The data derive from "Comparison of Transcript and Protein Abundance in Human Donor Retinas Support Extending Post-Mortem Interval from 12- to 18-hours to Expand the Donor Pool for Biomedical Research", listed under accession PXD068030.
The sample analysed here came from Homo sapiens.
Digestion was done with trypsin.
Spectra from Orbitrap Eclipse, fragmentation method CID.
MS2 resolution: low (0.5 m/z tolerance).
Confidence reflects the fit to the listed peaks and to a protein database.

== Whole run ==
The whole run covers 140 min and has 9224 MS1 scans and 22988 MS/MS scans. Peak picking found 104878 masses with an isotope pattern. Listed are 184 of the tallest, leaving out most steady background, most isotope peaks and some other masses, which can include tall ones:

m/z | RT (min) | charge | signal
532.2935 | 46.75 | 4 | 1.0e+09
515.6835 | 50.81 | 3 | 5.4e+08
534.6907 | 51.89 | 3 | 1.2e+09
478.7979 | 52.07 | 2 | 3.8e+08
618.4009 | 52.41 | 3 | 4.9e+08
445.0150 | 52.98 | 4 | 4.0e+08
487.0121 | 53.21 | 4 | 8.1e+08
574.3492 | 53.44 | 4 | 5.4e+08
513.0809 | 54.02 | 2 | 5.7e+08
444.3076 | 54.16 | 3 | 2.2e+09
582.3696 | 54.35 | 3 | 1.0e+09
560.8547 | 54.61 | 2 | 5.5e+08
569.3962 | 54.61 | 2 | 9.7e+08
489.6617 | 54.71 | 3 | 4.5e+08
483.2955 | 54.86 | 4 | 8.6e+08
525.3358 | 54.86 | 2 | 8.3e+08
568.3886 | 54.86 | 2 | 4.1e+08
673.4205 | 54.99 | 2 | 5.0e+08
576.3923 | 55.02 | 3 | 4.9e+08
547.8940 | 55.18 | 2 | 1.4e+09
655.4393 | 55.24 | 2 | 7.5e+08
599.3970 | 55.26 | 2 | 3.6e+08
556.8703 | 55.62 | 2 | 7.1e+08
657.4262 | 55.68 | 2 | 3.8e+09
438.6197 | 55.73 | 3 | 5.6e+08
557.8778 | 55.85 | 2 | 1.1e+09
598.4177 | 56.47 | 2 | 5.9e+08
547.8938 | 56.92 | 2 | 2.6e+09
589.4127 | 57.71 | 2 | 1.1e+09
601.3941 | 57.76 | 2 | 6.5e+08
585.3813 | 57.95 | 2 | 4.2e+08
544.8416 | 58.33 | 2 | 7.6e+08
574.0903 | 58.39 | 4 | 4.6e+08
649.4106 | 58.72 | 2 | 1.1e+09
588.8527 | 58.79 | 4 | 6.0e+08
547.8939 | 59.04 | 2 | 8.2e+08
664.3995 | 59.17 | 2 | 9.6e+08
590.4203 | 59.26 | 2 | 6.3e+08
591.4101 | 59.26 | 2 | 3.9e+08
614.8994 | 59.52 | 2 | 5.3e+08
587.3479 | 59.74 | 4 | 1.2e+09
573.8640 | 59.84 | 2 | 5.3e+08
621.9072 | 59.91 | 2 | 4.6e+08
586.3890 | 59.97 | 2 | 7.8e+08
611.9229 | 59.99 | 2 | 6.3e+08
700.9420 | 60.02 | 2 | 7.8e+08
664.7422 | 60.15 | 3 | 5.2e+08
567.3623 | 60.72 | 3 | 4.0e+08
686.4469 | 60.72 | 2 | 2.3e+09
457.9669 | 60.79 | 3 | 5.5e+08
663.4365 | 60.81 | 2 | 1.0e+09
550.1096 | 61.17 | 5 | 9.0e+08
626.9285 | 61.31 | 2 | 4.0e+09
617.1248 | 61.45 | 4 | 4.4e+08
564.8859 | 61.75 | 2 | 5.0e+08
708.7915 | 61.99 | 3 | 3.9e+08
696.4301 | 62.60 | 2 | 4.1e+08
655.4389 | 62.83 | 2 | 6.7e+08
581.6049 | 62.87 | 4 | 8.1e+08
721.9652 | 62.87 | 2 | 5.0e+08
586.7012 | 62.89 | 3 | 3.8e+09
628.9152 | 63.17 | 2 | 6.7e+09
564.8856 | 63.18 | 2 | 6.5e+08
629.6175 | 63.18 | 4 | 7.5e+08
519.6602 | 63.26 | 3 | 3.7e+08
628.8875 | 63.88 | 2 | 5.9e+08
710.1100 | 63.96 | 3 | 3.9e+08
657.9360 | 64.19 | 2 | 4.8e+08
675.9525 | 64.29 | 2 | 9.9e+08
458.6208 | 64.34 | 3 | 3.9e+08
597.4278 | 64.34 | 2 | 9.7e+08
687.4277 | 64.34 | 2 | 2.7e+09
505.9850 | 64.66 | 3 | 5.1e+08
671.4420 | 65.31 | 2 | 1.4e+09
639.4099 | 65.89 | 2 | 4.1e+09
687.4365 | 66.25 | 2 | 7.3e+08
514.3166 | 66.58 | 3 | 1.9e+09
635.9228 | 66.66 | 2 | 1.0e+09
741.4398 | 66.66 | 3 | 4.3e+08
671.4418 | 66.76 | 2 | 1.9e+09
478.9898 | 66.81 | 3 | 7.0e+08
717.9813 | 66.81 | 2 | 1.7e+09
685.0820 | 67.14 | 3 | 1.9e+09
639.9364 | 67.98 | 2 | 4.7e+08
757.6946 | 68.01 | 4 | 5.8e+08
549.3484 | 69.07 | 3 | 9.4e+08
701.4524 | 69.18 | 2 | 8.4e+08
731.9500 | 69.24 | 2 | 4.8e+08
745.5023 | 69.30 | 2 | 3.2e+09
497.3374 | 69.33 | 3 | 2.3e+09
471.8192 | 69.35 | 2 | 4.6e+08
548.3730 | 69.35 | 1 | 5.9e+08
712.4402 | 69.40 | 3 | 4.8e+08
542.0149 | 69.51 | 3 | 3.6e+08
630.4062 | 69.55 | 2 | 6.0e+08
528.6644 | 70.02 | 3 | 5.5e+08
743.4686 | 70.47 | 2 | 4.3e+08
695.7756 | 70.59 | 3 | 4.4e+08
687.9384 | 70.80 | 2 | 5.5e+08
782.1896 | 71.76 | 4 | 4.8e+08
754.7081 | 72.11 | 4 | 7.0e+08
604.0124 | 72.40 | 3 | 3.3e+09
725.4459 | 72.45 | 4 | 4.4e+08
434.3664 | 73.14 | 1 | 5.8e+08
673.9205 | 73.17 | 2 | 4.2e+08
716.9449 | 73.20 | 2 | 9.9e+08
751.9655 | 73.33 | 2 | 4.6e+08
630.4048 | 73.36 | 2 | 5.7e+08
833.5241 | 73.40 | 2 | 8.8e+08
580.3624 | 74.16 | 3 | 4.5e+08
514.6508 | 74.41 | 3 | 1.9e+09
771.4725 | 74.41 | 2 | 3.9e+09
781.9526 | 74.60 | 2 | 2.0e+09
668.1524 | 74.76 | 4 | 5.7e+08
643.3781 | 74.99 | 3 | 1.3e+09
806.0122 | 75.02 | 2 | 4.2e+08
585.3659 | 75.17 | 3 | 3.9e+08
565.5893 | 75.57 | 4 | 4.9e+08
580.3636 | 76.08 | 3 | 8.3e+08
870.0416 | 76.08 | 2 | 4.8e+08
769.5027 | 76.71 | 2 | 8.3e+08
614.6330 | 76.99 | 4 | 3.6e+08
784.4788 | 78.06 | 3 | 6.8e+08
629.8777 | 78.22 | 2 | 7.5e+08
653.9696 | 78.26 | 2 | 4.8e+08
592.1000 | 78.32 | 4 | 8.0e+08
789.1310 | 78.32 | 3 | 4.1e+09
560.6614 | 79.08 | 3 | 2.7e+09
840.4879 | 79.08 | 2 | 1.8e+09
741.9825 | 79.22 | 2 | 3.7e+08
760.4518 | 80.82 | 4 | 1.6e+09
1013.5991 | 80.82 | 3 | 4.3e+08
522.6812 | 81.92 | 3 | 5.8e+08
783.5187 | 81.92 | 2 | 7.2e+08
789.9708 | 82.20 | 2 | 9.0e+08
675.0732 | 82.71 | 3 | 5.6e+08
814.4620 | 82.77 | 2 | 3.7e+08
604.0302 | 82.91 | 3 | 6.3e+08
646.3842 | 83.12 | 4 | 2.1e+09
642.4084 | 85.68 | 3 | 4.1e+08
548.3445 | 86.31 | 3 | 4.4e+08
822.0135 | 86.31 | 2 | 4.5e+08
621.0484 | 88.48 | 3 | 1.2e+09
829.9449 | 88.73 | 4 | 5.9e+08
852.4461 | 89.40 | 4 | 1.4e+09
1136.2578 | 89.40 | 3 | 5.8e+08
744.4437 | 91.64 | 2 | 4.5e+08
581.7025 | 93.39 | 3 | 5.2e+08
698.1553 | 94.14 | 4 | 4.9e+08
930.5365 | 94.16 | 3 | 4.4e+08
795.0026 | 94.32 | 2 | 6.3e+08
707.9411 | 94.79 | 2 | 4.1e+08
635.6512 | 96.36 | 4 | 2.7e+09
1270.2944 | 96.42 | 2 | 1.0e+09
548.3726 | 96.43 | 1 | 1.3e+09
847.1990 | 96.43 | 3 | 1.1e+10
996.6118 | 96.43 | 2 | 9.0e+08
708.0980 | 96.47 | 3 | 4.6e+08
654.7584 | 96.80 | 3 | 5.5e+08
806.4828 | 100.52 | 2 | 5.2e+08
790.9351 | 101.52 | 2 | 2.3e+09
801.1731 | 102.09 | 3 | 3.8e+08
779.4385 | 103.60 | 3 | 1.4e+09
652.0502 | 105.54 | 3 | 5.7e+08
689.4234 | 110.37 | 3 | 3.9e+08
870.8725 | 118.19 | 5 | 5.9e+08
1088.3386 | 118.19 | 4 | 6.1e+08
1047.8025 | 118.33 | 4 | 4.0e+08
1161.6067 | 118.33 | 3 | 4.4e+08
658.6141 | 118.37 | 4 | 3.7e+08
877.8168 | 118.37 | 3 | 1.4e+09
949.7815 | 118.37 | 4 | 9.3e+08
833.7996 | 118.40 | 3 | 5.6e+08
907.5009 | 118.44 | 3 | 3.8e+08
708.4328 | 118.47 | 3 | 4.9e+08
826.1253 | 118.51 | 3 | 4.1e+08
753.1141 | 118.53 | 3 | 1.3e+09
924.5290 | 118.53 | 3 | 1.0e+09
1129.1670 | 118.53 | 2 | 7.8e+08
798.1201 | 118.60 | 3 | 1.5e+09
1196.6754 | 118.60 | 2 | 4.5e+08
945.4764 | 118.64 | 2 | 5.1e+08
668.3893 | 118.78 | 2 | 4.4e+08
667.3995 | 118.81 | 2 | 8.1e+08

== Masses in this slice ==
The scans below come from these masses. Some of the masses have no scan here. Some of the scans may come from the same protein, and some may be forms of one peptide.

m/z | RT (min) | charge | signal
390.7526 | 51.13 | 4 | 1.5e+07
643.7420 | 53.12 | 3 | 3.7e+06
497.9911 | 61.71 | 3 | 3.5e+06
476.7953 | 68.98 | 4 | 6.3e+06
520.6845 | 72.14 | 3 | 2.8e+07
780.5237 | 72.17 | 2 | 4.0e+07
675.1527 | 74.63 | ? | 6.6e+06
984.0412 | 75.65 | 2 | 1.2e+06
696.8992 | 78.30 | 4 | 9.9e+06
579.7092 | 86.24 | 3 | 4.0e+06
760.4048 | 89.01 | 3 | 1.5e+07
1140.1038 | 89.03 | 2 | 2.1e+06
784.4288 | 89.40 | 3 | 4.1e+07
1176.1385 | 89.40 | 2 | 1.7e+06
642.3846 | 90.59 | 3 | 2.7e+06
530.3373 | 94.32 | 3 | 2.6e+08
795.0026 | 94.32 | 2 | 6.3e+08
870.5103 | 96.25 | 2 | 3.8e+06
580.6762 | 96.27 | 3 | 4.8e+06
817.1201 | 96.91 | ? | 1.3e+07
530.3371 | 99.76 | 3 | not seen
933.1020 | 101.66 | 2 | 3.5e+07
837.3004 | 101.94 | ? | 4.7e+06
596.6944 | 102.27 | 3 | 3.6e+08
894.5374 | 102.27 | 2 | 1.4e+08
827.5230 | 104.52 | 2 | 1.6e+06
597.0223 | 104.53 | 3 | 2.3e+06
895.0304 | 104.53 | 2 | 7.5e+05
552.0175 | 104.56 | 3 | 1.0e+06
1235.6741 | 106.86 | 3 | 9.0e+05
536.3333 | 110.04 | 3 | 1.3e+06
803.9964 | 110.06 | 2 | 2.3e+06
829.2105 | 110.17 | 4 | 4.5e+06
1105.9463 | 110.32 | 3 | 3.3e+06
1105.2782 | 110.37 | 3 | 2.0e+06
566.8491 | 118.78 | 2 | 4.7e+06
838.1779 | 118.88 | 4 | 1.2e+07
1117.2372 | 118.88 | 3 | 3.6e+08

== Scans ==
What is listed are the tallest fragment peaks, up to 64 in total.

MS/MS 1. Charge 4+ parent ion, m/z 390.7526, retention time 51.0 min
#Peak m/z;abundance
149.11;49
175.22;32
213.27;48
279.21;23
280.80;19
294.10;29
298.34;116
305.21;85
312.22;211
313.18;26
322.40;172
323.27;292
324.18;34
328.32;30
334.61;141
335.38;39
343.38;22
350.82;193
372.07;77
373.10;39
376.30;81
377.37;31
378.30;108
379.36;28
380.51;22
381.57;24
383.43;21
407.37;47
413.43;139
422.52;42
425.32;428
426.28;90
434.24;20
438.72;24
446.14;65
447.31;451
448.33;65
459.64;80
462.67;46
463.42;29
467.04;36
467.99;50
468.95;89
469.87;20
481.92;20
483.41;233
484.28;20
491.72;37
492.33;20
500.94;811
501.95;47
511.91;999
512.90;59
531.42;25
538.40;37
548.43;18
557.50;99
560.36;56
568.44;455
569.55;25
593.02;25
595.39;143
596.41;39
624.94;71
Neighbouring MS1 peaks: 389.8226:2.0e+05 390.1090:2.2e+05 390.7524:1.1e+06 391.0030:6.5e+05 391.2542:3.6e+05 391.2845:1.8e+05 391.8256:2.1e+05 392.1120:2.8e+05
Explained peaks: 175.22 (y1 +R); 312.22 (y2 +H); 425.32 (y3 +I); 538.40 (y4 +L); 595.39 (y5 +G); 298.34 (y5^2+); 483.41 (b3^2+ +[+304.2071]-K[+304.2071]LD); 511.91 (b4^2+ +G); 568.44 (b5^2+ +L); 426.28 (y3 M+1); 596.41 (y5 M+1)
First choice: [+304.2071]-K[+304.2071]LDGLIHR
Probability: 0.70
Close rivals: [+304.2071]-GK[+304.2071]EVIIHR (0.30)
Source protein: Integrator complex subunit 1 (INTS1, Q8N201), if the peptide is right

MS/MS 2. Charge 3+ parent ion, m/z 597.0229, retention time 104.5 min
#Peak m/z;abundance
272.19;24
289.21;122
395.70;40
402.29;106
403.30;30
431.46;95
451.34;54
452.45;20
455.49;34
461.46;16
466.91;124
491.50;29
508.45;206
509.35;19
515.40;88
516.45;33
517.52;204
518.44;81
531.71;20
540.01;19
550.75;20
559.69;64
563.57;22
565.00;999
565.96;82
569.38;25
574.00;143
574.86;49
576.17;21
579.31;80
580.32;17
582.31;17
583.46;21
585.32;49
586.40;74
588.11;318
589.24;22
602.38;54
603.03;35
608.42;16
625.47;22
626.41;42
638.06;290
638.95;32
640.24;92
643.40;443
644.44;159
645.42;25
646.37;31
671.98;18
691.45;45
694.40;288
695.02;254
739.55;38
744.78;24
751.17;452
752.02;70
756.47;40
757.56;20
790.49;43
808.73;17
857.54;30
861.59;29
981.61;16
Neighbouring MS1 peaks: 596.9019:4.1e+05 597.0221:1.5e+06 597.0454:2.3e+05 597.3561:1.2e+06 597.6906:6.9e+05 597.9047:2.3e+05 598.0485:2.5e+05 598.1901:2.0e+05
Explained peaks: 289.21 (y2 +NR); 402.29 (y3 +L); 515.40 (y4 +I); 586.40 (y5 +A); 643.40 (y6 +G); 756.47 (y7 +L); 857.54 (y8 +T); 691.45 (b4); 790.49 (b5 +V); 861.59 (b6 +A); 431.46 (b6^2+); 466.91 (b7^2+ +A); 517.52 (b8^2+ +T); 574.00 (b9^2+ +L); 602.38 (b10^2+ +G); 638.06 (b11^2+ +A); 694.40 (b12^2+ +I); 751.17 (b13^2+ +L); 272.19 (y2-NH3); 569.38 (y5-NH3); 625.47 (y6-H2O); 626.41 (y6-NH3); 508.45 (b8-H2O^2+); 565.00 (b9-H2O^2+); 403.30 (y3 M+1); 516.45 (y4 M+1); 644.44 (y6 M+1); 757.56 (y7 M+1)
First choice: [+304.2071]-SAN[+0.9840]LVAATLGAILNR
Probability: 0.95
Source protein: Hexokinase-1 (HK1, P19367)

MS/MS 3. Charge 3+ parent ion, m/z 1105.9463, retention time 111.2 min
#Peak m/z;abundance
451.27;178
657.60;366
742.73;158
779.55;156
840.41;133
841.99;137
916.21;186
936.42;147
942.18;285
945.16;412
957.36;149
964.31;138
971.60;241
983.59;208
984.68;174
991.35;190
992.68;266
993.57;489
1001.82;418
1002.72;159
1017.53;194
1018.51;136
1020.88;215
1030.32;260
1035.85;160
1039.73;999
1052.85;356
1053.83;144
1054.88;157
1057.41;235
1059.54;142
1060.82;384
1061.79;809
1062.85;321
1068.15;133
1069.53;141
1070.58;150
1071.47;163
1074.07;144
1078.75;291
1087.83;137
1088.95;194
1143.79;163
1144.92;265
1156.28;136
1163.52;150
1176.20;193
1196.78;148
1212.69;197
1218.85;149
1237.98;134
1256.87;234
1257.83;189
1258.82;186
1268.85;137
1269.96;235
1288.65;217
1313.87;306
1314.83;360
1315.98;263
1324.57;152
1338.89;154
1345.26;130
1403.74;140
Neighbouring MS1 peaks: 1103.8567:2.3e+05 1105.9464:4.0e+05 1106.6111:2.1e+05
Explained peaks: 451.27 (y1 +K[+304.2071]); 779.55 (y5); 1060.82 (y8 +PAI); 1256.87 (y10 +PV); 1313.87 (y11 +G); 657.60 (y11^2+); 742.73 (y13^2+ +GI); 983.59 (b6); 1070.58 (b7 +S); 916.21 (b14^2+); 1176.20 (b20^2+); 1257.83 (y10 M+1)
First choice: [+304.2071]-IVGYFVSGC[+57.0215]DPSIMGIGPVPAISGALK[+304.2071] with an M+2 precursor
Probability: 0.70
Close rivals: something else (0.30)
Source protein: 3-ketoacyl-CoA thiolase, mitochondrial (ACAA2, P42765), if the peptide is right

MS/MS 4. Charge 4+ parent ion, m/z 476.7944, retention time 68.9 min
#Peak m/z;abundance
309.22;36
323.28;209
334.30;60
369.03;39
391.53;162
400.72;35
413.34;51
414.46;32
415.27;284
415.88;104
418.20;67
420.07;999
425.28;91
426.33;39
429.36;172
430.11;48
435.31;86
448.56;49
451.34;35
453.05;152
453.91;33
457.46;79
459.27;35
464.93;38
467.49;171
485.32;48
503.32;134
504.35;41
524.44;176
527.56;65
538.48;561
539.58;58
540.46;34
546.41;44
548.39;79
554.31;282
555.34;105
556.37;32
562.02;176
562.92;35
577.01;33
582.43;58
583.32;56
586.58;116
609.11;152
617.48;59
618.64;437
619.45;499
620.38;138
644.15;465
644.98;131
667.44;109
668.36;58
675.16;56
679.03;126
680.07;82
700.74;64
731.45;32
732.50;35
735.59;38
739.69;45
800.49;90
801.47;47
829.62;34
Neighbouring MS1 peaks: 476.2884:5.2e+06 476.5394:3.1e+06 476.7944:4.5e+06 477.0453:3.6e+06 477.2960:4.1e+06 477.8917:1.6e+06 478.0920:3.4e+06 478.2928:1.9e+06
Explained peaks: 435.31 (y3 +FIR); 548.39 (y4 +I); 619.45 (y5 +A); 732.50 (y6 +I); 829.62 (y7 +P); 415.27 (y7^2+); 609.11 (y10^2+ +HLH); 546.41 (b2 +[+304.2071]-LQ); 617.48 (b3 +A); 538.48 (b7^2+); 429.36 (b9^3+ +PI); 679.03 (b10^2+ +A); 453.05 (b10^3+); 620.38 (y5 M+1)
First choice: [+304.2071]-LQAAHLHPIAIFIR
Probability: 0.99
Source protein: Isoform 2 of Disks large homolog 4 (DLG4, P78352-2) (or a close relative)

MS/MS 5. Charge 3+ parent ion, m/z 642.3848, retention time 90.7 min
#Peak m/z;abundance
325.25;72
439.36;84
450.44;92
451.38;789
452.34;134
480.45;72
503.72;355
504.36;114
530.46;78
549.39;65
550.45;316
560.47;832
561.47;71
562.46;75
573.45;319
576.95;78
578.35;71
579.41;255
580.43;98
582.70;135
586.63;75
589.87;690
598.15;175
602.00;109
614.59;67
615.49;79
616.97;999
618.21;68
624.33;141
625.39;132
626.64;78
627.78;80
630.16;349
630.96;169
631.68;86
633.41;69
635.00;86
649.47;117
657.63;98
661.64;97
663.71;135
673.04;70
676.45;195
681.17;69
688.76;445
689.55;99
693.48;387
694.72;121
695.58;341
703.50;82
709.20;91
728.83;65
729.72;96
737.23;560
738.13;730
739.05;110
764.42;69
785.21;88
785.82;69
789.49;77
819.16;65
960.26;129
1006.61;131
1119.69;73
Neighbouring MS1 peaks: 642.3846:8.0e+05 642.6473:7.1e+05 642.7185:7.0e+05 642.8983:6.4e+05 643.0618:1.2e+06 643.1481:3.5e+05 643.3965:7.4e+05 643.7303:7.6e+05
Explained peaks: 451.38 (y1 +K[+304.2071]); 579.41 (y2 +Q); 693.48 (y3 +N); 764.42 (b4); 439.36 (b5^2+ +L); 1006.61 (b6 +E); 503.72 (b6^2+); 1119.69 (b7 +L); 560.47 (b7^2+); 616.97 (b8^2+ +I); 738.13 (b10^2+ +NQ); 562.46 (y2-NH3); 676.45 (y3-NH3); 789.49 (y4-NH3); 633.41 (b3-H2O); 452.34 (y1 M+1); 580.43 (y2 M+1)
First choice: [+304.2071]-TMNILELINQK[+304.2071]
Probability: 0.90
Source protein: Phospholipid-transporting ATPase IF (ATP11B, Q9Y2G3)

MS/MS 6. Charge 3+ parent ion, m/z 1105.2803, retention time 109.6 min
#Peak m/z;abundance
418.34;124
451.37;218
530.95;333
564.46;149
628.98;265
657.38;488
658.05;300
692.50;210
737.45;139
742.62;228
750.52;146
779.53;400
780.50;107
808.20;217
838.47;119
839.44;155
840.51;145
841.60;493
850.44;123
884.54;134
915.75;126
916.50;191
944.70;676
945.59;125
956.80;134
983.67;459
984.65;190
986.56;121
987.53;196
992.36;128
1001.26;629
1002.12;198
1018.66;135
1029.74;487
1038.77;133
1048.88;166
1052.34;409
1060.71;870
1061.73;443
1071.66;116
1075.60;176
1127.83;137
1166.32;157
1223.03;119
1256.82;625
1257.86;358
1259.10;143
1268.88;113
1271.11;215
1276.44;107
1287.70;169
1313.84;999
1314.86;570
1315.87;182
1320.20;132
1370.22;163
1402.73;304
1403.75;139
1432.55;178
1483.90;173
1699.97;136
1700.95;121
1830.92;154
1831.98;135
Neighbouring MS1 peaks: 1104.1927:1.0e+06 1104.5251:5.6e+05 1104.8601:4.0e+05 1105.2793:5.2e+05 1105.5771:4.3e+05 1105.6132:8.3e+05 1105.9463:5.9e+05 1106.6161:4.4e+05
Explained peaks: 451.37 (y1 +K[+304.2071]); 564.46 (y2 +L); 692.50 (y4 +GA); 779.53 (y5 +S); 1060.71 (y8 +PAI); 530.95 (y8^2+); 1256.82 (y10 +PV); 628.98 (y10^2+); 1313.84 (y11 +G); 657.38 (y11^2+); 1483.90 (y13 +GI); 742.62 (y13^2+); 808.20 (y14^2+ +M); 956.80 (y17^2+ +PSI); 1166.32 (y21^2+); 418.34 (b1 +[+304.2071]-I); 737.45 (b4 +VGY); 884.54 (b5 +F); 983.67 (b6 +V); 1287.70 (b9 +SGC[+57.0215]); 1402.73 (b10 +D); 750.52 (b11^2+ +P); 1699.97 (b13 +SI); 850.44 (b13^2+); 1830.92 (b14 +M); 944.70 (b15^2+ +G); 1001.26 (b16^2+ +I); 1029.74 (b17^2+ +G); 1127.83 (b19^2+ +PV); 1432.55 (b26^2+); 841.60 (b13-H2O^2+); 780.50 (y5 M+1); 984.65 (b6 M+1); 1061.73 (y8 M+1); 1257.86 (y10 M+1); 1314.86 (y11 M+1); 1403.75 (b10 M+1); 1700.95 (b13 M+1); 1831.98 (b14 M+1)
First choice: [+304.2071]-IVGYFVSGC[+57.0215]DPSIMGIGPVPAISGALK[+304.2071]
Probability: 0.99
Source protein: 3-ketoacyl-CoA thiolase, mitochondrial (ACAA2, P42765)

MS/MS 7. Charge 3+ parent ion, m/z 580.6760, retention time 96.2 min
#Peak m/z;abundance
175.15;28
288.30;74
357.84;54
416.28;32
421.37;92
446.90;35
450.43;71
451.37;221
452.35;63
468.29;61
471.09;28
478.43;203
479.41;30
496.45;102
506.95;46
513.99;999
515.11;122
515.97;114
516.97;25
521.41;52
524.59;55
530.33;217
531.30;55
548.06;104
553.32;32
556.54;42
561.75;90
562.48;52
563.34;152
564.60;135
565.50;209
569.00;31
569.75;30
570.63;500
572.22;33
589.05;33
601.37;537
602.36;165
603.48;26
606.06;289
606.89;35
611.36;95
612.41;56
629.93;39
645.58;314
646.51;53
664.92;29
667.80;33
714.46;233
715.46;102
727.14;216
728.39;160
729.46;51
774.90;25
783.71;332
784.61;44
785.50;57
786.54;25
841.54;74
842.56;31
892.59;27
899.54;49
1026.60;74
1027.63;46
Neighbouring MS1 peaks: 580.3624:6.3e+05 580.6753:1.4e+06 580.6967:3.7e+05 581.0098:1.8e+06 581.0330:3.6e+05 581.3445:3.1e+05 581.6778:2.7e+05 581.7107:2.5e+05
Explained peaks: 175.15 (y1 +R); 288.30 (y2 +L); 416.28 (y3 +Q); 530.33 (y4 +N); 601.37 (y5 +A); 714.46 (y6 +I); 357.84 (y6^2+); 785.50 (y7 +A); 899.54 (y8 +N); 450.43 (y8^2+); 506.95 (y9^2+ +L); 468.29 (b1 +[+304.2071]-Y); 728.39 (b3 +LF); 841.54 (b4 +L); 421.37 (b4^2+); 478.43 (b5^2+ +N); 1026.60 (b6 +A); 513.99 (b6^2+); 570.63 (b7^2+ +I); 606.06 (b8^2+ +A); 727.14 (b10^2+ +NQ); 783.71 (b11^2+ +L); 563.34 (b2-H2O); 553.32 (a2); 531.30 (y4 M+1); 602.36 (y5 M+1); 715.46 (y6 M+1); 729.46 (b3 M+1); 786.54 (y7 M+1); 842.56 (b4 M+1); 1027.63 (b6 M+1)
First choice: [+304.2071]-YLFLNAIANQLR
Probability: 0.99
Source protein: CCR4-NOT transcription complex subunit 1 (CNOT1, A5YKK6)

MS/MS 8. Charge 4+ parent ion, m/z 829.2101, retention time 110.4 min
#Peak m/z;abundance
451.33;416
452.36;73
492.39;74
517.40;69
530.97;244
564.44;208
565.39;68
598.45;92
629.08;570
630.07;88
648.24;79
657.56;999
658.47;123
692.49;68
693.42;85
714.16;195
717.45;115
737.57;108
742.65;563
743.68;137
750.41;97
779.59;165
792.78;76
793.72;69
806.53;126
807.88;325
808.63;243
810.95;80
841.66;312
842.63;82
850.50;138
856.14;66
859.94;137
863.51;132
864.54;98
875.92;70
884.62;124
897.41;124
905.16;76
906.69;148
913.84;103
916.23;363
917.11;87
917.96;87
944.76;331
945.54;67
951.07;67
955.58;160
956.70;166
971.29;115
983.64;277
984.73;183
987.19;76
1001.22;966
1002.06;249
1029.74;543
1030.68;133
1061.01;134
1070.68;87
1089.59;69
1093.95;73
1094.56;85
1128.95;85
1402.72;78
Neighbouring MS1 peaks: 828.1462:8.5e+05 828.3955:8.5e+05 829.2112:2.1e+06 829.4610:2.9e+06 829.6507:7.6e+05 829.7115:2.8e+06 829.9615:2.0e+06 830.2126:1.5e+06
The same neutral mass as scan 6, in a different charge state. Shared peaks include that scan's y4, y5, y8^2+, y10^2+, y11^2+, y13^2+, y14^2+ and y17^2+.
Explained peaks: 451.33 (y1 +K[+304.2071]); 564.44 (y2 +L); 692.49 (y4 +GA); 779.59 (y5 +S); 530.97 (y8^2+ +PAI); 629.08 (y10^2+ +PV); 657.56 (y11^2+ +G); 714.16 (y12^2+ +I); 742.65 (y13^2+ +G); 807.88 (y14^2+ +M); 956.70 (y17^2+ +PSI); 1094.56 (y19^2+ +C[+57.0215]D); 517.40 (b2 +[+304.2071]-IV); 737.57 (b4 +GY); 884.62 (b5 +F); 983.64 (b6 +V); 492.39 (b6^2+); 1070.68 (b7 +S); 1402.72 (b10 +GC[+57.0215]D); 850.50 (b13^2+ +PSI); 916.23 (b14^2+ +M); 944.76 (b15^2+ +G); 1001.22 (b16^2+ +I); 1029.74 (b17^2+ +G); 841.66 (b13-H2O^2+); 452.36 (y1 M+1); 565.39 (y2 M+1); 984.73 (b6 M+1)
First choice: [+304.2071]-IVGYFVSGC[+57.0215]DPSIMGIGPVPAISGALK[+304.2071]
Probability: 0.99
Source protein: 3-ketoacyl-CoA thiolase, mitochondrial (ACAA2, P42765)

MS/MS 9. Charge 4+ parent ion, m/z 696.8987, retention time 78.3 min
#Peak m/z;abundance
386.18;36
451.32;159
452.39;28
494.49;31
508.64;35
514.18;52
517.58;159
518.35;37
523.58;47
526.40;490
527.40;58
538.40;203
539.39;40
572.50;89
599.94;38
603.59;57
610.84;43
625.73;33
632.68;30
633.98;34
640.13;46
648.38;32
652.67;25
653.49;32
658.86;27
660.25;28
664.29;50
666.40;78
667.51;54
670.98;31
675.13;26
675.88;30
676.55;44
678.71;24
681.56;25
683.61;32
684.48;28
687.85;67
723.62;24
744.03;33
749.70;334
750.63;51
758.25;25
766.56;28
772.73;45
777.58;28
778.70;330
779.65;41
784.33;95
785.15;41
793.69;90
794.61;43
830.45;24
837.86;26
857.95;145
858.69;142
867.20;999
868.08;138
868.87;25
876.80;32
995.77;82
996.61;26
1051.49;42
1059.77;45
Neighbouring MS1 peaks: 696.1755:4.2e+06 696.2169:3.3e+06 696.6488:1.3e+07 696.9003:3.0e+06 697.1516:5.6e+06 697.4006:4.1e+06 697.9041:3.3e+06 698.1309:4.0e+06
Explained peaks: 451.32 (y1 +K[+304.2071]); 538.40 (y2 +S); 666.40 (y3 +Q); 1051.49 (y6 +PC[+57.0215]Q); 526.40 (y6^2+); 749.70 (b8^2+); 793.69 (b9^2+ +S); 867.20 (b10^2+ +F); 995.77 (b12^2+ +PC[+57.0215]); 857.95 (b10-H2O^2+); 452.39 (y1 M+1); 539.39 (y2 M+1)
First choice: [+304.2071]-K[+304.2071]LPVGFTFSFPC[+57.0215]QQSK[+304.2071] with an M+1 precursor
Probability: 0.99
Source protein: Hexokinase-1 (HK1, P19367)

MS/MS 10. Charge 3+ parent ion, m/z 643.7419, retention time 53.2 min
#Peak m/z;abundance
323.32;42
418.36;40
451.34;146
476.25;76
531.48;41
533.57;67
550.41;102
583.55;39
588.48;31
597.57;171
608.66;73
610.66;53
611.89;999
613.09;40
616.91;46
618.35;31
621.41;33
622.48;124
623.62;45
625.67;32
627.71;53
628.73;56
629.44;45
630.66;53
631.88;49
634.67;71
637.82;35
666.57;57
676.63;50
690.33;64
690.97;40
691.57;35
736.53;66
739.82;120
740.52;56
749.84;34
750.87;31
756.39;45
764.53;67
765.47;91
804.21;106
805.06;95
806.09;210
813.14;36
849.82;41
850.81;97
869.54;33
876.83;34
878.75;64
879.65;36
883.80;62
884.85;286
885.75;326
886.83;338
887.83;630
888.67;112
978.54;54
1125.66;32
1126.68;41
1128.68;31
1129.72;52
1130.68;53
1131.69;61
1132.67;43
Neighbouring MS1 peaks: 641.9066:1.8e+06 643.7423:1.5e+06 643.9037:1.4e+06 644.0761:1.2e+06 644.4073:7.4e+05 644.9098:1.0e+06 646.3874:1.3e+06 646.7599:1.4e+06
Explained peaks: 451.34 (y1 +K[+304.2071]); 550.41 (y2 +V); 736.53 (y3 +W); 978.54 (y5 +NQ); 597.57 (b5^2+); 739.82 (b7^2+ +WV)
First choice: [+304.2071]-K[+304.2071]TINQWVK[+304.2071]
Probability: 0.90
Source protein: Leukocyte elastase inhibitor (SERPINB1, P30740)

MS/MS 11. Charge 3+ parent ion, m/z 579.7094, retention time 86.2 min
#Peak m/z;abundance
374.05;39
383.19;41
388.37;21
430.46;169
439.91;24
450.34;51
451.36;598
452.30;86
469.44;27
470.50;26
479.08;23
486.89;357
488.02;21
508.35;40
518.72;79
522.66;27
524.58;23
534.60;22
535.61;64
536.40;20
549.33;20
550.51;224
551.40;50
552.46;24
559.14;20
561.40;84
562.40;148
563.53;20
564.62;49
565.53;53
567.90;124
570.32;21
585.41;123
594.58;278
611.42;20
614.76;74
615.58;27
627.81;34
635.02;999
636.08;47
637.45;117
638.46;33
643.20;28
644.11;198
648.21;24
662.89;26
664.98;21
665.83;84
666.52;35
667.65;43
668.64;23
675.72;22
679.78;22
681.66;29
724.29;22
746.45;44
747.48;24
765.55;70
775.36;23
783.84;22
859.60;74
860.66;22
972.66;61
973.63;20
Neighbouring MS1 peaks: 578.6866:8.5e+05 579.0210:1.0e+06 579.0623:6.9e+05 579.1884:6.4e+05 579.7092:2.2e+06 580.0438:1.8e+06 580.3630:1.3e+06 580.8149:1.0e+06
Explained peaks: 451.36 (y1 +K[+304.2071]); 550.51 (y2 +V); 637.45 (y3 +S); 765.55 (y4 +Q); 666.52 (y10^2+); 746.45 (b5); 859.60 (b6 +L); 430.46 (b6^2+); 972.66 (b7 +I); 486.89 (b7^2+); 594.58 (b9^2+ +QS); 644.11 (b10^2+ +V); 585.41 (b9-H2O^2+); 635.02 (b10-H2O^2+); 452.30 (y1 M+1); 551.40 (y2 M+1); 638.46 (y3 M+1); 860.66 (b6 M+1)
First choice: [+304.2071]-TIVGALIQSVK[+304.2071]
Probability: 0.99
Source protein: Sodium channel protein type 4 subunit alpha (SCN4A, P35499) (or a close relative)

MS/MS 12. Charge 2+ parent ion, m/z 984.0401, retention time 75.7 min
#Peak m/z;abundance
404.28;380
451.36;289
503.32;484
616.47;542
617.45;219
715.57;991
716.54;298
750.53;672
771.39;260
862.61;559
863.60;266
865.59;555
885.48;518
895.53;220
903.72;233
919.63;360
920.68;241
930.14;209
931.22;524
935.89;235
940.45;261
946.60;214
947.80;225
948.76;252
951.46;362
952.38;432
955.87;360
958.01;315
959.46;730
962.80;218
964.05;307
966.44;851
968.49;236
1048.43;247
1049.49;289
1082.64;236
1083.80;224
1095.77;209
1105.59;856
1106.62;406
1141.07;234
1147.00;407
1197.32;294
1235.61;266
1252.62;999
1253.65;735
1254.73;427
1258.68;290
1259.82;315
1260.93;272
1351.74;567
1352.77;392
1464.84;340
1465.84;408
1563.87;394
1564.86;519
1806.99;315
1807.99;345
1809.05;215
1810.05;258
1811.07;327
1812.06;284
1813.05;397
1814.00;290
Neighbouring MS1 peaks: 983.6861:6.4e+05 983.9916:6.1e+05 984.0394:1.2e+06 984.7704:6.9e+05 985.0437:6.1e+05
Explained peaks: 451.36 (y1 +K[+304.2071]); 771.39 (y3 +C[+57.0215]C[+57.0215]); 885.48 (y4 +N); 1048.43 (y5 +Y); 1105.59 (y6 +G); 1252.62 (y7 +F); 1351.74 (y8 +V); 1464.84 (y9 +L); 1563.87 (y10 +V); 404.28 (b1 +[+304.2071]-V); 503.32 (b2 +V); 616.47 (b3 +L); 715.57 (b4 +V); 862.61 (b5 +F); 919.63 (b6 +G); 1082.64 (b7 +Y); 1235.61 (y7-NH3); 617.45 (b3 M+1); 716.54 (b4 M+1); 863.60 (b5 M+1); 920.68 (b6 M+1); 1106.62 (y6 M+1); 1253.65 (y7 M+1); 1352.77 (y8 M+1)
First choice: [+304.2071]-VVLVFGYNC[+57.0215]C[+57.0215]K[+304.2071]
Probability: 0.99
Source protein: F-box only protein 22 (FBXO22, Q8NEZ5)

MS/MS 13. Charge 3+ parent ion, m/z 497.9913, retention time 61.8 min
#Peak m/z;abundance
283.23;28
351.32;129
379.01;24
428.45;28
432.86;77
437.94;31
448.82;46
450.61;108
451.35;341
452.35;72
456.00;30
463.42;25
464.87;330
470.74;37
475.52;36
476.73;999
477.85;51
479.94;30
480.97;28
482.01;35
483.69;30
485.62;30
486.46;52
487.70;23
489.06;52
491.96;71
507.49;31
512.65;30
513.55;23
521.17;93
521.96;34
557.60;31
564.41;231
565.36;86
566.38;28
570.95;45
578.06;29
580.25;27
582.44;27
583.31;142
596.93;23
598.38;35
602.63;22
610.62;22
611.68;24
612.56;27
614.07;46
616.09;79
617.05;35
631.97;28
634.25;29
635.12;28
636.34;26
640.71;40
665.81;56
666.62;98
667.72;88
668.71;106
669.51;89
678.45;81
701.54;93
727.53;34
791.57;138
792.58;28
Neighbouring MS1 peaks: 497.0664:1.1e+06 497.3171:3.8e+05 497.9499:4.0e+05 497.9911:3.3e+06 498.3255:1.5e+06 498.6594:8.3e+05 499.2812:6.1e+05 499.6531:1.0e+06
Explained peaks: 451.35 (y1 +K[+304.2071]); 564.41 (y2 +I); 701.54 (y3 +H); 351.32 (y3^2+); 678.45 (b3 +[+304.2071]-LM[+15.9949]L); 791.57 (b4 +L); 521.17 (b6^2+ +HI); 452.35 (y1 M+1); 792.58 (b4 M+1)
First choice: [+304.2071]-LM[+15.9949]LLHIK[+304.2071]
Probability: 0.75
Close rivals: something else (0.25)
Source protein: 1-acyl-sn-glycerol-3-phosphate acyltransferase alpha (AGPAT1, Q99943), if the peptide is right

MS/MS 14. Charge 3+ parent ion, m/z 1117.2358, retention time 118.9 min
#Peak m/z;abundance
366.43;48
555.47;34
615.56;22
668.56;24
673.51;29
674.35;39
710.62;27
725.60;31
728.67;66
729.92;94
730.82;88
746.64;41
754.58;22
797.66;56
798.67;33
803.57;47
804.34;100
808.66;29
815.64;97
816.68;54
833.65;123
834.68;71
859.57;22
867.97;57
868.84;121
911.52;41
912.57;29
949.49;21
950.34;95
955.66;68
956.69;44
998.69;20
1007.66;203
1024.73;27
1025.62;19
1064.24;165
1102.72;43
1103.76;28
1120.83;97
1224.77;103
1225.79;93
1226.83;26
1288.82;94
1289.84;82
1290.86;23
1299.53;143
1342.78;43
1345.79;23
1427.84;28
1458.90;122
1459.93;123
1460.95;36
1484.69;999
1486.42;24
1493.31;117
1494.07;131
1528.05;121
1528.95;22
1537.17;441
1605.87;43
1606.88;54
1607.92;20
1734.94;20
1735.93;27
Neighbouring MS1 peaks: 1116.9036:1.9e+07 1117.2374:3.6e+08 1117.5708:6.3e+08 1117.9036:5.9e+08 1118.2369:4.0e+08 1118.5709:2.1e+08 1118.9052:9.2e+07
Explained peaks: 366.43 (y3 +SPY); 754.58 (y7); 1224.77 (y11); 808.66 (b4); 955.66 (b5 +F); 1102.72 (b6 +F); 1288.82 (b8 +GE); 1345.79 (b9 +G); 1458.90 (b10 +L); 729.92 (b10^2+); 1605.87 (b11 +F); 1734.94 (b12 +E); 949.49 (b13^2+ +Y); 956.69 (b5 M+1); 1103.76 (b6 M+1); 1225.79 (y11 M+1); 1289.84 (b8 M+1); 1459.93 (b10 M+1); 1735.93 (b12 M+1)
First choice: [+304.2071]-LFDQFFGEGLFEYDLLPFLSSTISPY
Probability: 0.90
Source protein: Alpha-crystallin A chain (CRYAA, P02489)

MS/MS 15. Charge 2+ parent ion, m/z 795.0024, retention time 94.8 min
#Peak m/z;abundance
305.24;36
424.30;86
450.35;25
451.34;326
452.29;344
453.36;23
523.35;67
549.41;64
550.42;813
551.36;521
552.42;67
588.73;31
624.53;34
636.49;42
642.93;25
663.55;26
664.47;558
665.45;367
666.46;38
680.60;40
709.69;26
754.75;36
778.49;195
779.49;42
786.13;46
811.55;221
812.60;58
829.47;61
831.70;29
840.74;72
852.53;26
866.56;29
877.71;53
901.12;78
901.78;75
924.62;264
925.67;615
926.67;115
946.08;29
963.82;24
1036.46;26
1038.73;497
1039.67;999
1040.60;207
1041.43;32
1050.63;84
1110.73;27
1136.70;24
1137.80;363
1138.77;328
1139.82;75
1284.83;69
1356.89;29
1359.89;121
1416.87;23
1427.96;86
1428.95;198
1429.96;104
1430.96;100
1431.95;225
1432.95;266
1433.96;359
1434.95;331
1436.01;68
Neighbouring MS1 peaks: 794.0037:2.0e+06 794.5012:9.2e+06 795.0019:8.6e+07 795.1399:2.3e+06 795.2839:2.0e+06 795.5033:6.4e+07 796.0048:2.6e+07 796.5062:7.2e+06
Explained peaks: 451.34 (y1 +K[+304.2071]); 550.42 (y2 +V); 665.45 (y3 +D); 778.49 (y4 +L); 925.67 (y5 +F); 1038.73 (y6 +I); 1137.80 (y7 +V); 452.29 (b1 +[+304.2071]-F); 664.47 (b3 +VI); 811.55 (b4 +F); 924.62 (b5 +L); 1039.67 (b6 +D); 424.30 (a1); 523.35 (a2); 636.49 (a3); 1110.73 (a7); 786.13 (precursor-H2O^2+); 453.36 (b1 M+1); 666.46 (y3 M+1); 779.49 (y4 M+1); 812.60 (b4 M+1); 926.67 (y5 M+1); 1040.60 (b6 M+1)
First choice: [+304.2071]-FVIFLDVK[+304.2071]
Probability: 0.99
Source protein: Alpha-crystallin A chain (CRYAA, P02489)

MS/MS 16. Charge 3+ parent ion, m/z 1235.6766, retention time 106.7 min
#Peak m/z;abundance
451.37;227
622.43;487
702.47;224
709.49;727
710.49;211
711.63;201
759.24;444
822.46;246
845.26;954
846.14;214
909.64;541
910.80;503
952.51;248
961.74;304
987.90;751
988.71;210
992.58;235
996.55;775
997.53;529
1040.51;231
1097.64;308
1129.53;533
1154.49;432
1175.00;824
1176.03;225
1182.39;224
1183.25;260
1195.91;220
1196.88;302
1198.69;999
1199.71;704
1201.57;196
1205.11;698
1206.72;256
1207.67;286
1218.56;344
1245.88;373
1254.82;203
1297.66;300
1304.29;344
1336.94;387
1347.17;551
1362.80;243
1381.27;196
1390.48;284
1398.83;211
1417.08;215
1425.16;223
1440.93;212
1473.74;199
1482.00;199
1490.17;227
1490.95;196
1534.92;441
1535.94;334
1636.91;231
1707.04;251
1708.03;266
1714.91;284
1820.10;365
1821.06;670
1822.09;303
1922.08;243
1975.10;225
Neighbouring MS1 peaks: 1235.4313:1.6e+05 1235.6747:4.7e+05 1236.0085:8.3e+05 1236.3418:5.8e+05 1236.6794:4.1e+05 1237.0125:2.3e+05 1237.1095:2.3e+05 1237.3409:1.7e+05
Explained peaks: 451.37 (y1 +K[+304.2071]); 622.43 (y3 +GN); 709.49 (y4 +S); 822.46 (y5 +L); 909.64 (y6 +S); 1097.64 (y8 +TS); 1198.69 (y9 +T); 1297.66 (y10 +V); 1398.83 (y11 +T); 1636.91 (y28^2+); 992.58 (b5); 1206.72 (b7 +DV); 1534.92 (b10 +NTL); 1707.04 (b12 +TA); 1820.10 (b13 +L); 1040.51 (b16^2+ +TAS); 1154.49 (b18^2+ +NN); 1205.11 (b19^2+ +T); 1975.10 (b15-NH3); 987.90 (b15-H2O^2+); 1195.91 (b19-H2O^2+); 996.55 (y7 or b15^2+); 710.49 (y4 M+1); 1199.71 (y9 M+1); 1535.94 (b10 M+1); 1708.03 (b12 M+1)
First choice: [+304.2071]-QIFLWDVNTLTALTASNNTVTTSSLSGNK[+304.2071]
Probability: 0.99
Source protein: WD repeat-containing protein 48 (WDR48, Q8TAF3)

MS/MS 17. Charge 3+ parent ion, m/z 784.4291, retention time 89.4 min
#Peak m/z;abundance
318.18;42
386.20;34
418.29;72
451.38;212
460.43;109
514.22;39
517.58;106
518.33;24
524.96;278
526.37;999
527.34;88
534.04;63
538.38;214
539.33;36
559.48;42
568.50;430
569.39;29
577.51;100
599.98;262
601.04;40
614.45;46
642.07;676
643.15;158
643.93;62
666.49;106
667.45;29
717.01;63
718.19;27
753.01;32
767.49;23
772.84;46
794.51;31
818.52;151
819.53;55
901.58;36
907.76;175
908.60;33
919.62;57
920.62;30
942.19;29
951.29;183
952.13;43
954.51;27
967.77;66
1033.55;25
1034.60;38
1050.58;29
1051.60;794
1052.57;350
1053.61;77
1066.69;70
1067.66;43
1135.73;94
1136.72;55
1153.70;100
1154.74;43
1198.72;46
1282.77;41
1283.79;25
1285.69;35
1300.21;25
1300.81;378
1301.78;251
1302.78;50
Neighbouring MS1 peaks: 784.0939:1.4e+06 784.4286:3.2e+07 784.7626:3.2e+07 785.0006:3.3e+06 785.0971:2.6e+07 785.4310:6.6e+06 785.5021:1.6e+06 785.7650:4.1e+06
Explained peaks: 451.38 (y1 +K[+304.2071]); 538.38 (y2 +S); 666.49 (y3 +Q); 794.51 (y4 +Q); 954.51 (y5 +C[+57.0215]); 1051.60 (y6 +P); 526.37 (y6^2+); 1198.72 (y7 +F); 599.98 (y7^2+); 1285.69 (y8 +S); 717.01 (y9^2+ +F); 767.49 (y10^2+ +T); 967.77 (y14^2+); 418.29 (b1 +[+304.2071]-L); 614.45 (b3 +PV); 818.52 (b5 +GF); 919.62 (b6 +T); 460.43 (b6^2+); 1066.69 (b7 +F); 534.04 (b7^2+); 1153.70 (b8 +S); 577.51 (b8^2+); 1300.81 (b9 +F); 907.76 (b13^2+); 951.29 (b14^2+ +S); 1033.55 (y6-H2O); 1034.60 (y6-NH3); 901.58 (b6-H2O); 524.96 (b7-H2O^2+); 1135.73 (b8-H2O); 568.50 (b8-H2O^2+); 1282.77 (b9-H2O); 642.07 (b9-H2O^2+); 539.33 (y2 M+1); 667.45 (y3 M+1); 819.53 (b5 M+1); 920.62 (b6 M+1); 1052.57 (y6 M+1); 1067.66 (b7 M+1); 1136.72 (b8-H2O M+1); 1154.74 (b8 M+1); 1283.79 (b9-H2O M+1); 1301.78 (b9 M+1)
First choice: [+304.2071]-LPVGFTFSFPC[+57.0215]QQSK[+304.2071]
Probability: 0.99
Source protein: Hexokinase-1 (HK1, P19367)

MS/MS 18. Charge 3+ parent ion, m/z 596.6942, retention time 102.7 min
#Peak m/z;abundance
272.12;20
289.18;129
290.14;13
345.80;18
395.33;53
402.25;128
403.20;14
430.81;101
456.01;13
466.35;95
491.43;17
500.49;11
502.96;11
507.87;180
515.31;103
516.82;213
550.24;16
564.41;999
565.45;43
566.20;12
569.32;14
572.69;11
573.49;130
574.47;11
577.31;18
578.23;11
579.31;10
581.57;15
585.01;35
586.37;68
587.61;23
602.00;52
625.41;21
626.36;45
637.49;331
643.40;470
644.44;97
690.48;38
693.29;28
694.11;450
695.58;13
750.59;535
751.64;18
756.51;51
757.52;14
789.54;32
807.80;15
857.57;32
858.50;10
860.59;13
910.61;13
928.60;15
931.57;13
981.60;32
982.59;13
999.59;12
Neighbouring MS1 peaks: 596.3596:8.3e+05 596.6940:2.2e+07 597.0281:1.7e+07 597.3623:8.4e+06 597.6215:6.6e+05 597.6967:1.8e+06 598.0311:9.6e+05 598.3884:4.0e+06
Compared with scan 2, this peptide measures about 0.99 Da lighter. Recurring here: that scan's b12^2+, y2, y3, y4, y5, y6, y7 and y8.
Explained peaks: 289.18 (y2 +NR); 402.25 (y3 +L); 515.31 (y4 +I); 586.37 (y5 +A); 643.40 (y6 +G); 756.51 (y7 +L); 857.57 (y8 +T); 928.60 (y9 +A); 690.48 (b4); 789.54 (b5 +V); 395.33 (b5^2+); 430.81 (b6^2+ +A); 931.57 (b7 +A); 466.35 (b7^2+); 516.82 (b8^2+ +T); 573.49 (b9^2+ +L); 602.00 (b10^2+ +G); 637.49 (b11^2+ +A); 694.11 (b12^2+ +I); 750.59 (b13^2+ +L); 272.12 (y2-NH3); 625.41 (y6-H2O); 626.36 (y6-NH3); 981.60 (y10-H2O); 507.87 (b8-H2O^2+); 564.41 (b9-H2O^2+); 403.20 (y3 M+1); 644.44 (y6 M+1); 757.52 (y7 M+1); 858.50 (y8 M+1); 982.59 (y10-H2O M+1)
First choice: [+304.2071]-SANLVAATLGAILNR
Probability: 0.99
Source protein: Hexokinase-1 (HK1, P19367)

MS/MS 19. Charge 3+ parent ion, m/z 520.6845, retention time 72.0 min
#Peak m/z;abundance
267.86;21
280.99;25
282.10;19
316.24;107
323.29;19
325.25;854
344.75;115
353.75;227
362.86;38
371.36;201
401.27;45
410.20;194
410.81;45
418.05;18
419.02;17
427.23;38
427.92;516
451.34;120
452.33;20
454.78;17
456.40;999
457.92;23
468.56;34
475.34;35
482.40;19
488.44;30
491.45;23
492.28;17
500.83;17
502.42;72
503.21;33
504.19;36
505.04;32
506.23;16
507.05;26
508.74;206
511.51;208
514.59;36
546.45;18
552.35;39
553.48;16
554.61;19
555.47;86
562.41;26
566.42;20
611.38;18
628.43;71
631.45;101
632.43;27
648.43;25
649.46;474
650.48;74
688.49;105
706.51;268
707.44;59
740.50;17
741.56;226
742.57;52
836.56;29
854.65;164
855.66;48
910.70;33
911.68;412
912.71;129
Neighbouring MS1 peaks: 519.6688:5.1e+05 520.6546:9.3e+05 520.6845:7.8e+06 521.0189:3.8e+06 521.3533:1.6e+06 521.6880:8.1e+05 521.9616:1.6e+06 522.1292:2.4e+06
Explained peaks: 451.34 (y1 +K[+304.2071]); 552.35 (y2 +T); 649.46 (y3 +P); 325.25 (y3^2+); 706.51 (y4 +G); 353.75 (y4^2+); 410.20 (y5^2+ +L); 628.43 (b3 +[+304.2071]-PII); 741.56 (b4 +I); 371.36 (b4^2+); 854.65 (b5 +L); 427.92 (b5^2+); 911.68 (b6 +G); 456.40 (b6^2+); 555.47 (b8^2+ +PT); 631.45 (y3-H2O); 688.49 (y4-H2O); 344.75 (y4-H2O^2+); 452.33 (y1 M+1); 553.48 (y2 M+1); 650.48 (y3 M+1); 707.44 (y4 M+1); 742.57 (b4 M+1); 855.66 (b5 M+1); 912.71 (b6 M+1)
First choice: [+304.2071]-PIIILGPTK[+304.2071]
Probability: 0.99
Source protein: Isoform 2 of Disks large homolog 4 (DLG4, P78352-2) (or a close relative)

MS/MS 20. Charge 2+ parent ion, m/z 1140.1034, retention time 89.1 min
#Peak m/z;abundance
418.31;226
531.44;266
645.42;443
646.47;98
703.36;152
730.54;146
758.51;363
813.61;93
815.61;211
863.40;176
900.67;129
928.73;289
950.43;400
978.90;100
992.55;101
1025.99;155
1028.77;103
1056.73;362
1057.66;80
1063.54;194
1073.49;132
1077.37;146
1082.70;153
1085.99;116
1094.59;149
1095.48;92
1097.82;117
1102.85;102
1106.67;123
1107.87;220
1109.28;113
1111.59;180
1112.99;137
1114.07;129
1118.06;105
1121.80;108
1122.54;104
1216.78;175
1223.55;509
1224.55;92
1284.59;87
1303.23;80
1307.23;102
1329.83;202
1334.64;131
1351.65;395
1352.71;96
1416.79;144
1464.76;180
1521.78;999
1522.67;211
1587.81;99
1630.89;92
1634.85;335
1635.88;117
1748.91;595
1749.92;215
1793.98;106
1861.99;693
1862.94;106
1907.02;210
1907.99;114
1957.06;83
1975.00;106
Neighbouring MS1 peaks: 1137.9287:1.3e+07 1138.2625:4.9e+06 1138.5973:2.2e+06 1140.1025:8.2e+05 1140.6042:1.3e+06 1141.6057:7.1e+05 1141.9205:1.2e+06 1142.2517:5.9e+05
Explained peaks: 703.36 (y6); 863.40 (y7 +C[+57.0215]); 950.43 (y8 +S); 1063.54 (y9 +L); 1223.55 (y10 +C[+57.0215]); 1351.65 (y11 +Q); 1464.76 (y12 +L); 1521.78 (y13 +G); 1634.85 (y14 +L); 1748.91 (y15 +N); 1861.99 (y16 +L); 418.31 (b1 +[+304.2071]-L); 531.44 (b2 +L); 645.42 (b3 +N); 758.51 (b4 +L); 815.61 (b5 +G); 928.73 (b6 +L); 1056.73 (b7 +Q); 1216.78 (b8 +C[+57.0215]); 1329.83 (b9 +L); 1416.79 (b10 +S); 1793.98 (b13 +C[+57.0215]GC[+57.0215]); 1907.02 (b14 +L); 1334.64 (y11-NH3); 730.54 (a4); 900.67 (a6); 1028.77 (a7); 1057.66 (b7 M+1); 1224.55 (y10 M+1); 1352.71 (y11 M+1); 1522.67 (y13 M+1); 1635.88 (y14 M+1); 1749.92 (y15 M+1); 1862.94 (y16 M+1); 1907.99 (b14 M+1)
First choice: [+304.2071]-LLNLGLQC[+57.0215]LSC[+57.0215]GC[+57.0215]LPTR
Probability: 0.99
Source protein: Retinol dehydrogenase 8 (RDH8, Q9NYR8)

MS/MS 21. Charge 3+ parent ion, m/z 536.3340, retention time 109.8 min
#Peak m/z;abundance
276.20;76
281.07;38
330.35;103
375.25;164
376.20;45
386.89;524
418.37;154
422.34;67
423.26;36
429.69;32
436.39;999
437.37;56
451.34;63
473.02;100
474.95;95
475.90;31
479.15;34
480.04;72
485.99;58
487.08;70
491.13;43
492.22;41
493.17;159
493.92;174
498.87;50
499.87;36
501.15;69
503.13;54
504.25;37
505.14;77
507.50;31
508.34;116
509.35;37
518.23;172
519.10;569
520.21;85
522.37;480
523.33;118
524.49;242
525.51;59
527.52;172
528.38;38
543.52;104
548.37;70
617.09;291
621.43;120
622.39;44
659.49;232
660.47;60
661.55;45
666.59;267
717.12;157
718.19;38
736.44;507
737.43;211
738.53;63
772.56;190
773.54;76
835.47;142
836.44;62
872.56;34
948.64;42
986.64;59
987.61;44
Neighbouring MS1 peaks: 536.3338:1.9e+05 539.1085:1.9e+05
Explained peaks: 276.20 (y2 +TR); 375.25 (y3 +V); 522.37 (y4 +F); 621.43 (y5 +V); 736.44 (y6 +D); 835.47 (y7 +V); 948.64 (y8 +L); 474.95 (y8^2+); 418.37 (b1 +[+304.2071]-I); 659.49 (b3 +LQ); 330.35 (b3^2+); 772.56 (b4 +L); 386.89 (b4^2+); 436.39 (b5^2+ +V); 986.64 (b6 +D); 493.92 (b6^2+); 543.52 (b7^2+ +V); 617.09 (b8^2+ +F); 666.59 (b9^2+ +V); 717.12 (b10^2+ +T); 376.20 (y3 M+1); 523.33 (y4 M+1); 622.39 (y5 M+1); 660.47 (b3 M+1); 737.43 (y6 M+1); 773.54 (b4 M+1); 836.44 (y7 M+1); 987.61 (b6 M+1)
First choice: [+304.2071]-ILQLVDVFVTR
Probability: 0.99
Source protein: CaM kinase-like vesicle-associated protein (CAMKV, Q8NCB2)

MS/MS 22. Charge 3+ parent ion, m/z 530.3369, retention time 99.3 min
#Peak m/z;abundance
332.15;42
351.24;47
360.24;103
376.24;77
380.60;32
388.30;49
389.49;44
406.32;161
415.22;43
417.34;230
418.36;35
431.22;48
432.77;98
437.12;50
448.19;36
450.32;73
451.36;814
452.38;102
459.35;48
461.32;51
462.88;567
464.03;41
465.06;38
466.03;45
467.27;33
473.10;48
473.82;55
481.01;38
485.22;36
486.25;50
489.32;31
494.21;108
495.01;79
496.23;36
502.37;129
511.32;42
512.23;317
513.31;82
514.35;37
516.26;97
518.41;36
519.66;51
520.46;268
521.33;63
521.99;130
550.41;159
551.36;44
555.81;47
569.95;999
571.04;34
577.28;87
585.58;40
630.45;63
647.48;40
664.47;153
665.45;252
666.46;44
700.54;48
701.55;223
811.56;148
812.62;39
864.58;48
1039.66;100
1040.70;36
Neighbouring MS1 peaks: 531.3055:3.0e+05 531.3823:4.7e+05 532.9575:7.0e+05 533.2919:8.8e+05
The same neutral mass as scan 15, at another charge, but 5 min later. Recurring here: that scan's b3, b4, b6, y1, y2 and y3.
Explained peaks: 451.36 (y1 +K[+304.2071]); 550.41 (y2 +V); 665.45 (y3 +D); 664.47 (b3 +[+304.2071]-FVI); 811.56 (b4 +F); 406.32 (b4^2+); 462.88 (b5^2+ +L); 1039.66 (b6 +D); 666.46 (y3 M+1); 812.62 (b4 M+1); 1040.70 (b6 M+1)
First choice: [+304.2071]-FVIFLDVK[+304.2071]
Probability: 0.99
Source protein: Alpha-crystallin A chain (CRYAA, P02489)

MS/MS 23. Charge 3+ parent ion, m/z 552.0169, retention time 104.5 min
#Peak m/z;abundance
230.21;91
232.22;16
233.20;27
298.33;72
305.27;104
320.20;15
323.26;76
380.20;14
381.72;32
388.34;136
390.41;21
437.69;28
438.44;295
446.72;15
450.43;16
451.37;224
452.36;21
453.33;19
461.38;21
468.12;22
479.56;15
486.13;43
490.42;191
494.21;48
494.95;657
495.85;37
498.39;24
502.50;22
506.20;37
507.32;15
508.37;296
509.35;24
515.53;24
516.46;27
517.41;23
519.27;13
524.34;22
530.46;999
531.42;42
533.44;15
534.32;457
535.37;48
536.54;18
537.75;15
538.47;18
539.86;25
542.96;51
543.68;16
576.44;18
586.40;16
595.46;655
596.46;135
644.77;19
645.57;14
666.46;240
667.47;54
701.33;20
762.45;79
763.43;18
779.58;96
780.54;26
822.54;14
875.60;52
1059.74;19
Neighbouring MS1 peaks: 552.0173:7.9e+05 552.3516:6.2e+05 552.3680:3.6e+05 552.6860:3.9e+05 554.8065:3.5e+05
Explained peaks: 498.39 (y4); 595.46 (y5 +P); 298.33 (y5^2+); 666.46 (y6 +A); 779.58 (y7 +L); 390.41 (y7^2+); 539.86 (y9^2+ +WL); 762.45 (b4); 875.60 (b5 +L); 494.95 (b6^2+ +L); 1059.74 (b7 +A); 530.46 (b7^2+); 438.44 (b5^2+ or y8-NH3^2+); 667.47 (y6 M+1); 763.43 (b4 M+1); 780.54 (y7 M+1)
First choice: [+304.2071]-SALWLLAPPLLR
Probability: 0.99
Source protein: Isoform 2 of Disks large homolog 4 (DLG4, P78352-2)

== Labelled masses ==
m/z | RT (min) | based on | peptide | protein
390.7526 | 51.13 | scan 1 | [+304.2071]-K[+304.2071]LDGLIHR (uncertain) | INTS1, if the peptide is right
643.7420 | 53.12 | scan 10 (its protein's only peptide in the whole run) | [+304.2071]-K[+304.2071]TINQWVK[+304.2071] | SERPINB1 (rests on one peptide)
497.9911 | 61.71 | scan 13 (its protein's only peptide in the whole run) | [+304.2071]-LM[+15.9949]LLHIK[+304.2071] (uncertain) | AGPAT1, if the peptide is right (rests on one peptide)
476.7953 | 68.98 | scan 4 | [+304.2071]-LQAAHLHPIAIFIR | DLG4 (or a close relative)
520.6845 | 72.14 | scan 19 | [+304.2071]-PIIILGPTK[+304.2071] | DLG4 (or a close relative)
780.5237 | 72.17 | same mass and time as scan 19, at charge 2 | [+304.2071]-PIIILGPTK[+304.2071] | DLG4 (or a close relative)
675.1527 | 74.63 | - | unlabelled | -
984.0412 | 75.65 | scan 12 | [+304.2071]-VVLVFGYNC[+57.0215]C[+57.0215]K[+304.2071] | FBXO22
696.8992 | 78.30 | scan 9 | [+304.2071]-K[+304.2071]LPVGFTFSFPC[+57.0215]QQSK[+304.2071] with an M+1 precursor | HK1
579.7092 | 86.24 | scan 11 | [+304.2071]-TIVGALIQSVK[+304.2071] | SCN4A (or a close relative)
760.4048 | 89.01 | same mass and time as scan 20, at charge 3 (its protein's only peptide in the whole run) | [+304.2071]-LLNLGLQC[+57.0215]LSC[+57.0215]GC[+57.0215]LPTR | RDH8 (rests on one peptide)
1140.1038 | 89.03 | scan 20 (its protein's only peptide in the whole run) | [+304.2071]-LLNLGLQC[+57.0215]LSC[+57.0215]GC[+57.0215]LPTR | RDH8 (rests on one peptide)
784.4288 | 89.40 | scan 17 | [+304.2071]-LPVGFTFSFPC[+57.0215]QQSK[+304.2071] | HK1
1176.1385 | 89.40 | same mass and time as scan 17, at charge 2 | [+304.2071]-LPVGFTFSFPC[+57.0215]QQSK[+304.2071] | HK1
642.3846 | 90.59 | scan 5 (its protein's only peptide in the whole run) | [+304.2071]-TMNILELINQK[+304.2071] | ATP11B (rests on one peptide)
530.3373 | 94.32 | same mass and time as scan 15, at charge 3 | [+304.2071]-FVIFLDVK[+304.2071] | CRYAA
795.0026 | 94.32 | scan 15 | [+304.2071]-FVIFLDVK[+304.2071] | CRYAA
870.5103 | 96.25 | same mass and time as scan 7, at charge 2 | [+304.2071]-YLFLNAIANQLR | CNOT1
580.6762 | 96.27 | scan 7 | [+304.2071]-YLFLNAIANQLR | CNOT1
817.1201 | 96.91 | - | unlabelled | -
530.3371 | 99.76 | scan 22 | [+304.2071]-FVIFLDVK[+304.2071] | CRYAA
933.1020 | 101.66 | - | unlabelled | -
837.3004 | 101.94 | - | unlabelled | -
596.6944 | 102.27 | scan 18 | [+304.2071]-SANLVAATLGAILNR | HK1
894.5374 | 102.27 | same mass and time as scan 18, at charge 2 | [+304.2071]-SANLVAATLGAILNR | HK1
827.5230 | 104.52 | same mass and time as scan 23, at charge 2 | [+304.2071]-SALWLLAPPLLR | DLG4
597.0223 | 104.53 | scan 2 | [+304.2071]-SAN[+0.9840]LVAATLGAILNR | HK1
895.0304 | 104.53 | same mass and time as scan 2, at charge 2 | [+304.2071]-SAN[+0.9840]LVAATLGAILNR | HK1
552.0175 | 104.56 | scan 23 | [+304.2071]-SALWLLAPPLLR | DLG4
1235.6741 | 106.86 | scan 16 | [+304.2071]-QIFLWDVNTLTALTASNNTVTTSSLSGNK[+304.2071] | WDR48
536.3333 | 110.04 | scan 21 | [+304.2071]-ILQLVDVFVTR | CAMKV
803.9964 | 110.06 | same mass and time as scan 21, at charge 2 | [+304.2071]-ILQLVDVFVTR | CAMKV
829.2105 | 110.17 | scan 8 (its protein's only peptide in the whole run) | [+304.2071]-IVGYFVSGC[+57.0215]DPSIMGIGPVPAISGALK[+304.2071] | ACAA2 (rests on one peptide)
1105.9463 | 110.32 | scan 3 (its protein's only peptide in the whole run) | [+304.2071]-IVGYFVSGC[+57.0215]DPSIMGIGPVPAISGALK[+304.2071] with an M+2 precursor (uncertain) | ACAA2, if the peptide is right (rests on one peptide)
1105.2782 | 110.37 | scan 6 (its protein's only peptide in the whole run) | [+304.2071]-IVGYFVSGC[+57.0215]DPSIMGIGPVPAISGALK[+304.2071] | ACAA2 (rests on one peptide)
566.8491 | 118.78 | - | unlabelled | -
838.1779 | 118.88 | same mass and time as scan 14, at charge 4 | [+304.2071]-LFDQFFGEGLFEYDLLPFLSSTISPY | CRYAA
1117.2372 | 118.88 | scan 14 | [+304.2071]-LFDQFFGEGLFEYDLLPFLSSTISPY | CRYAA

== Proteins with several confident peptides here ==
- Scans 2, 9, 17 and 18: 3 peptides of Hexokinase-1 (HK1, P19367). These scans cover residues 147-162 and 382-396 of its 917 residues.
- Scans 4, 19 and 23: 3 peptides of Isoform 2 of Disks large homolog 4 (DLG4, P78352-2). These scans cover residues 10-21, 579-587 and 681-694 of its 767 residues. 2 of the peptides could also come from a close relative.
- Scans 14, 15 and 22: 2 peptides of Alpha-crystallin A chain (CRYAA, P02489). These scans cover residues 22-47 and 71-78 of its 173 residues.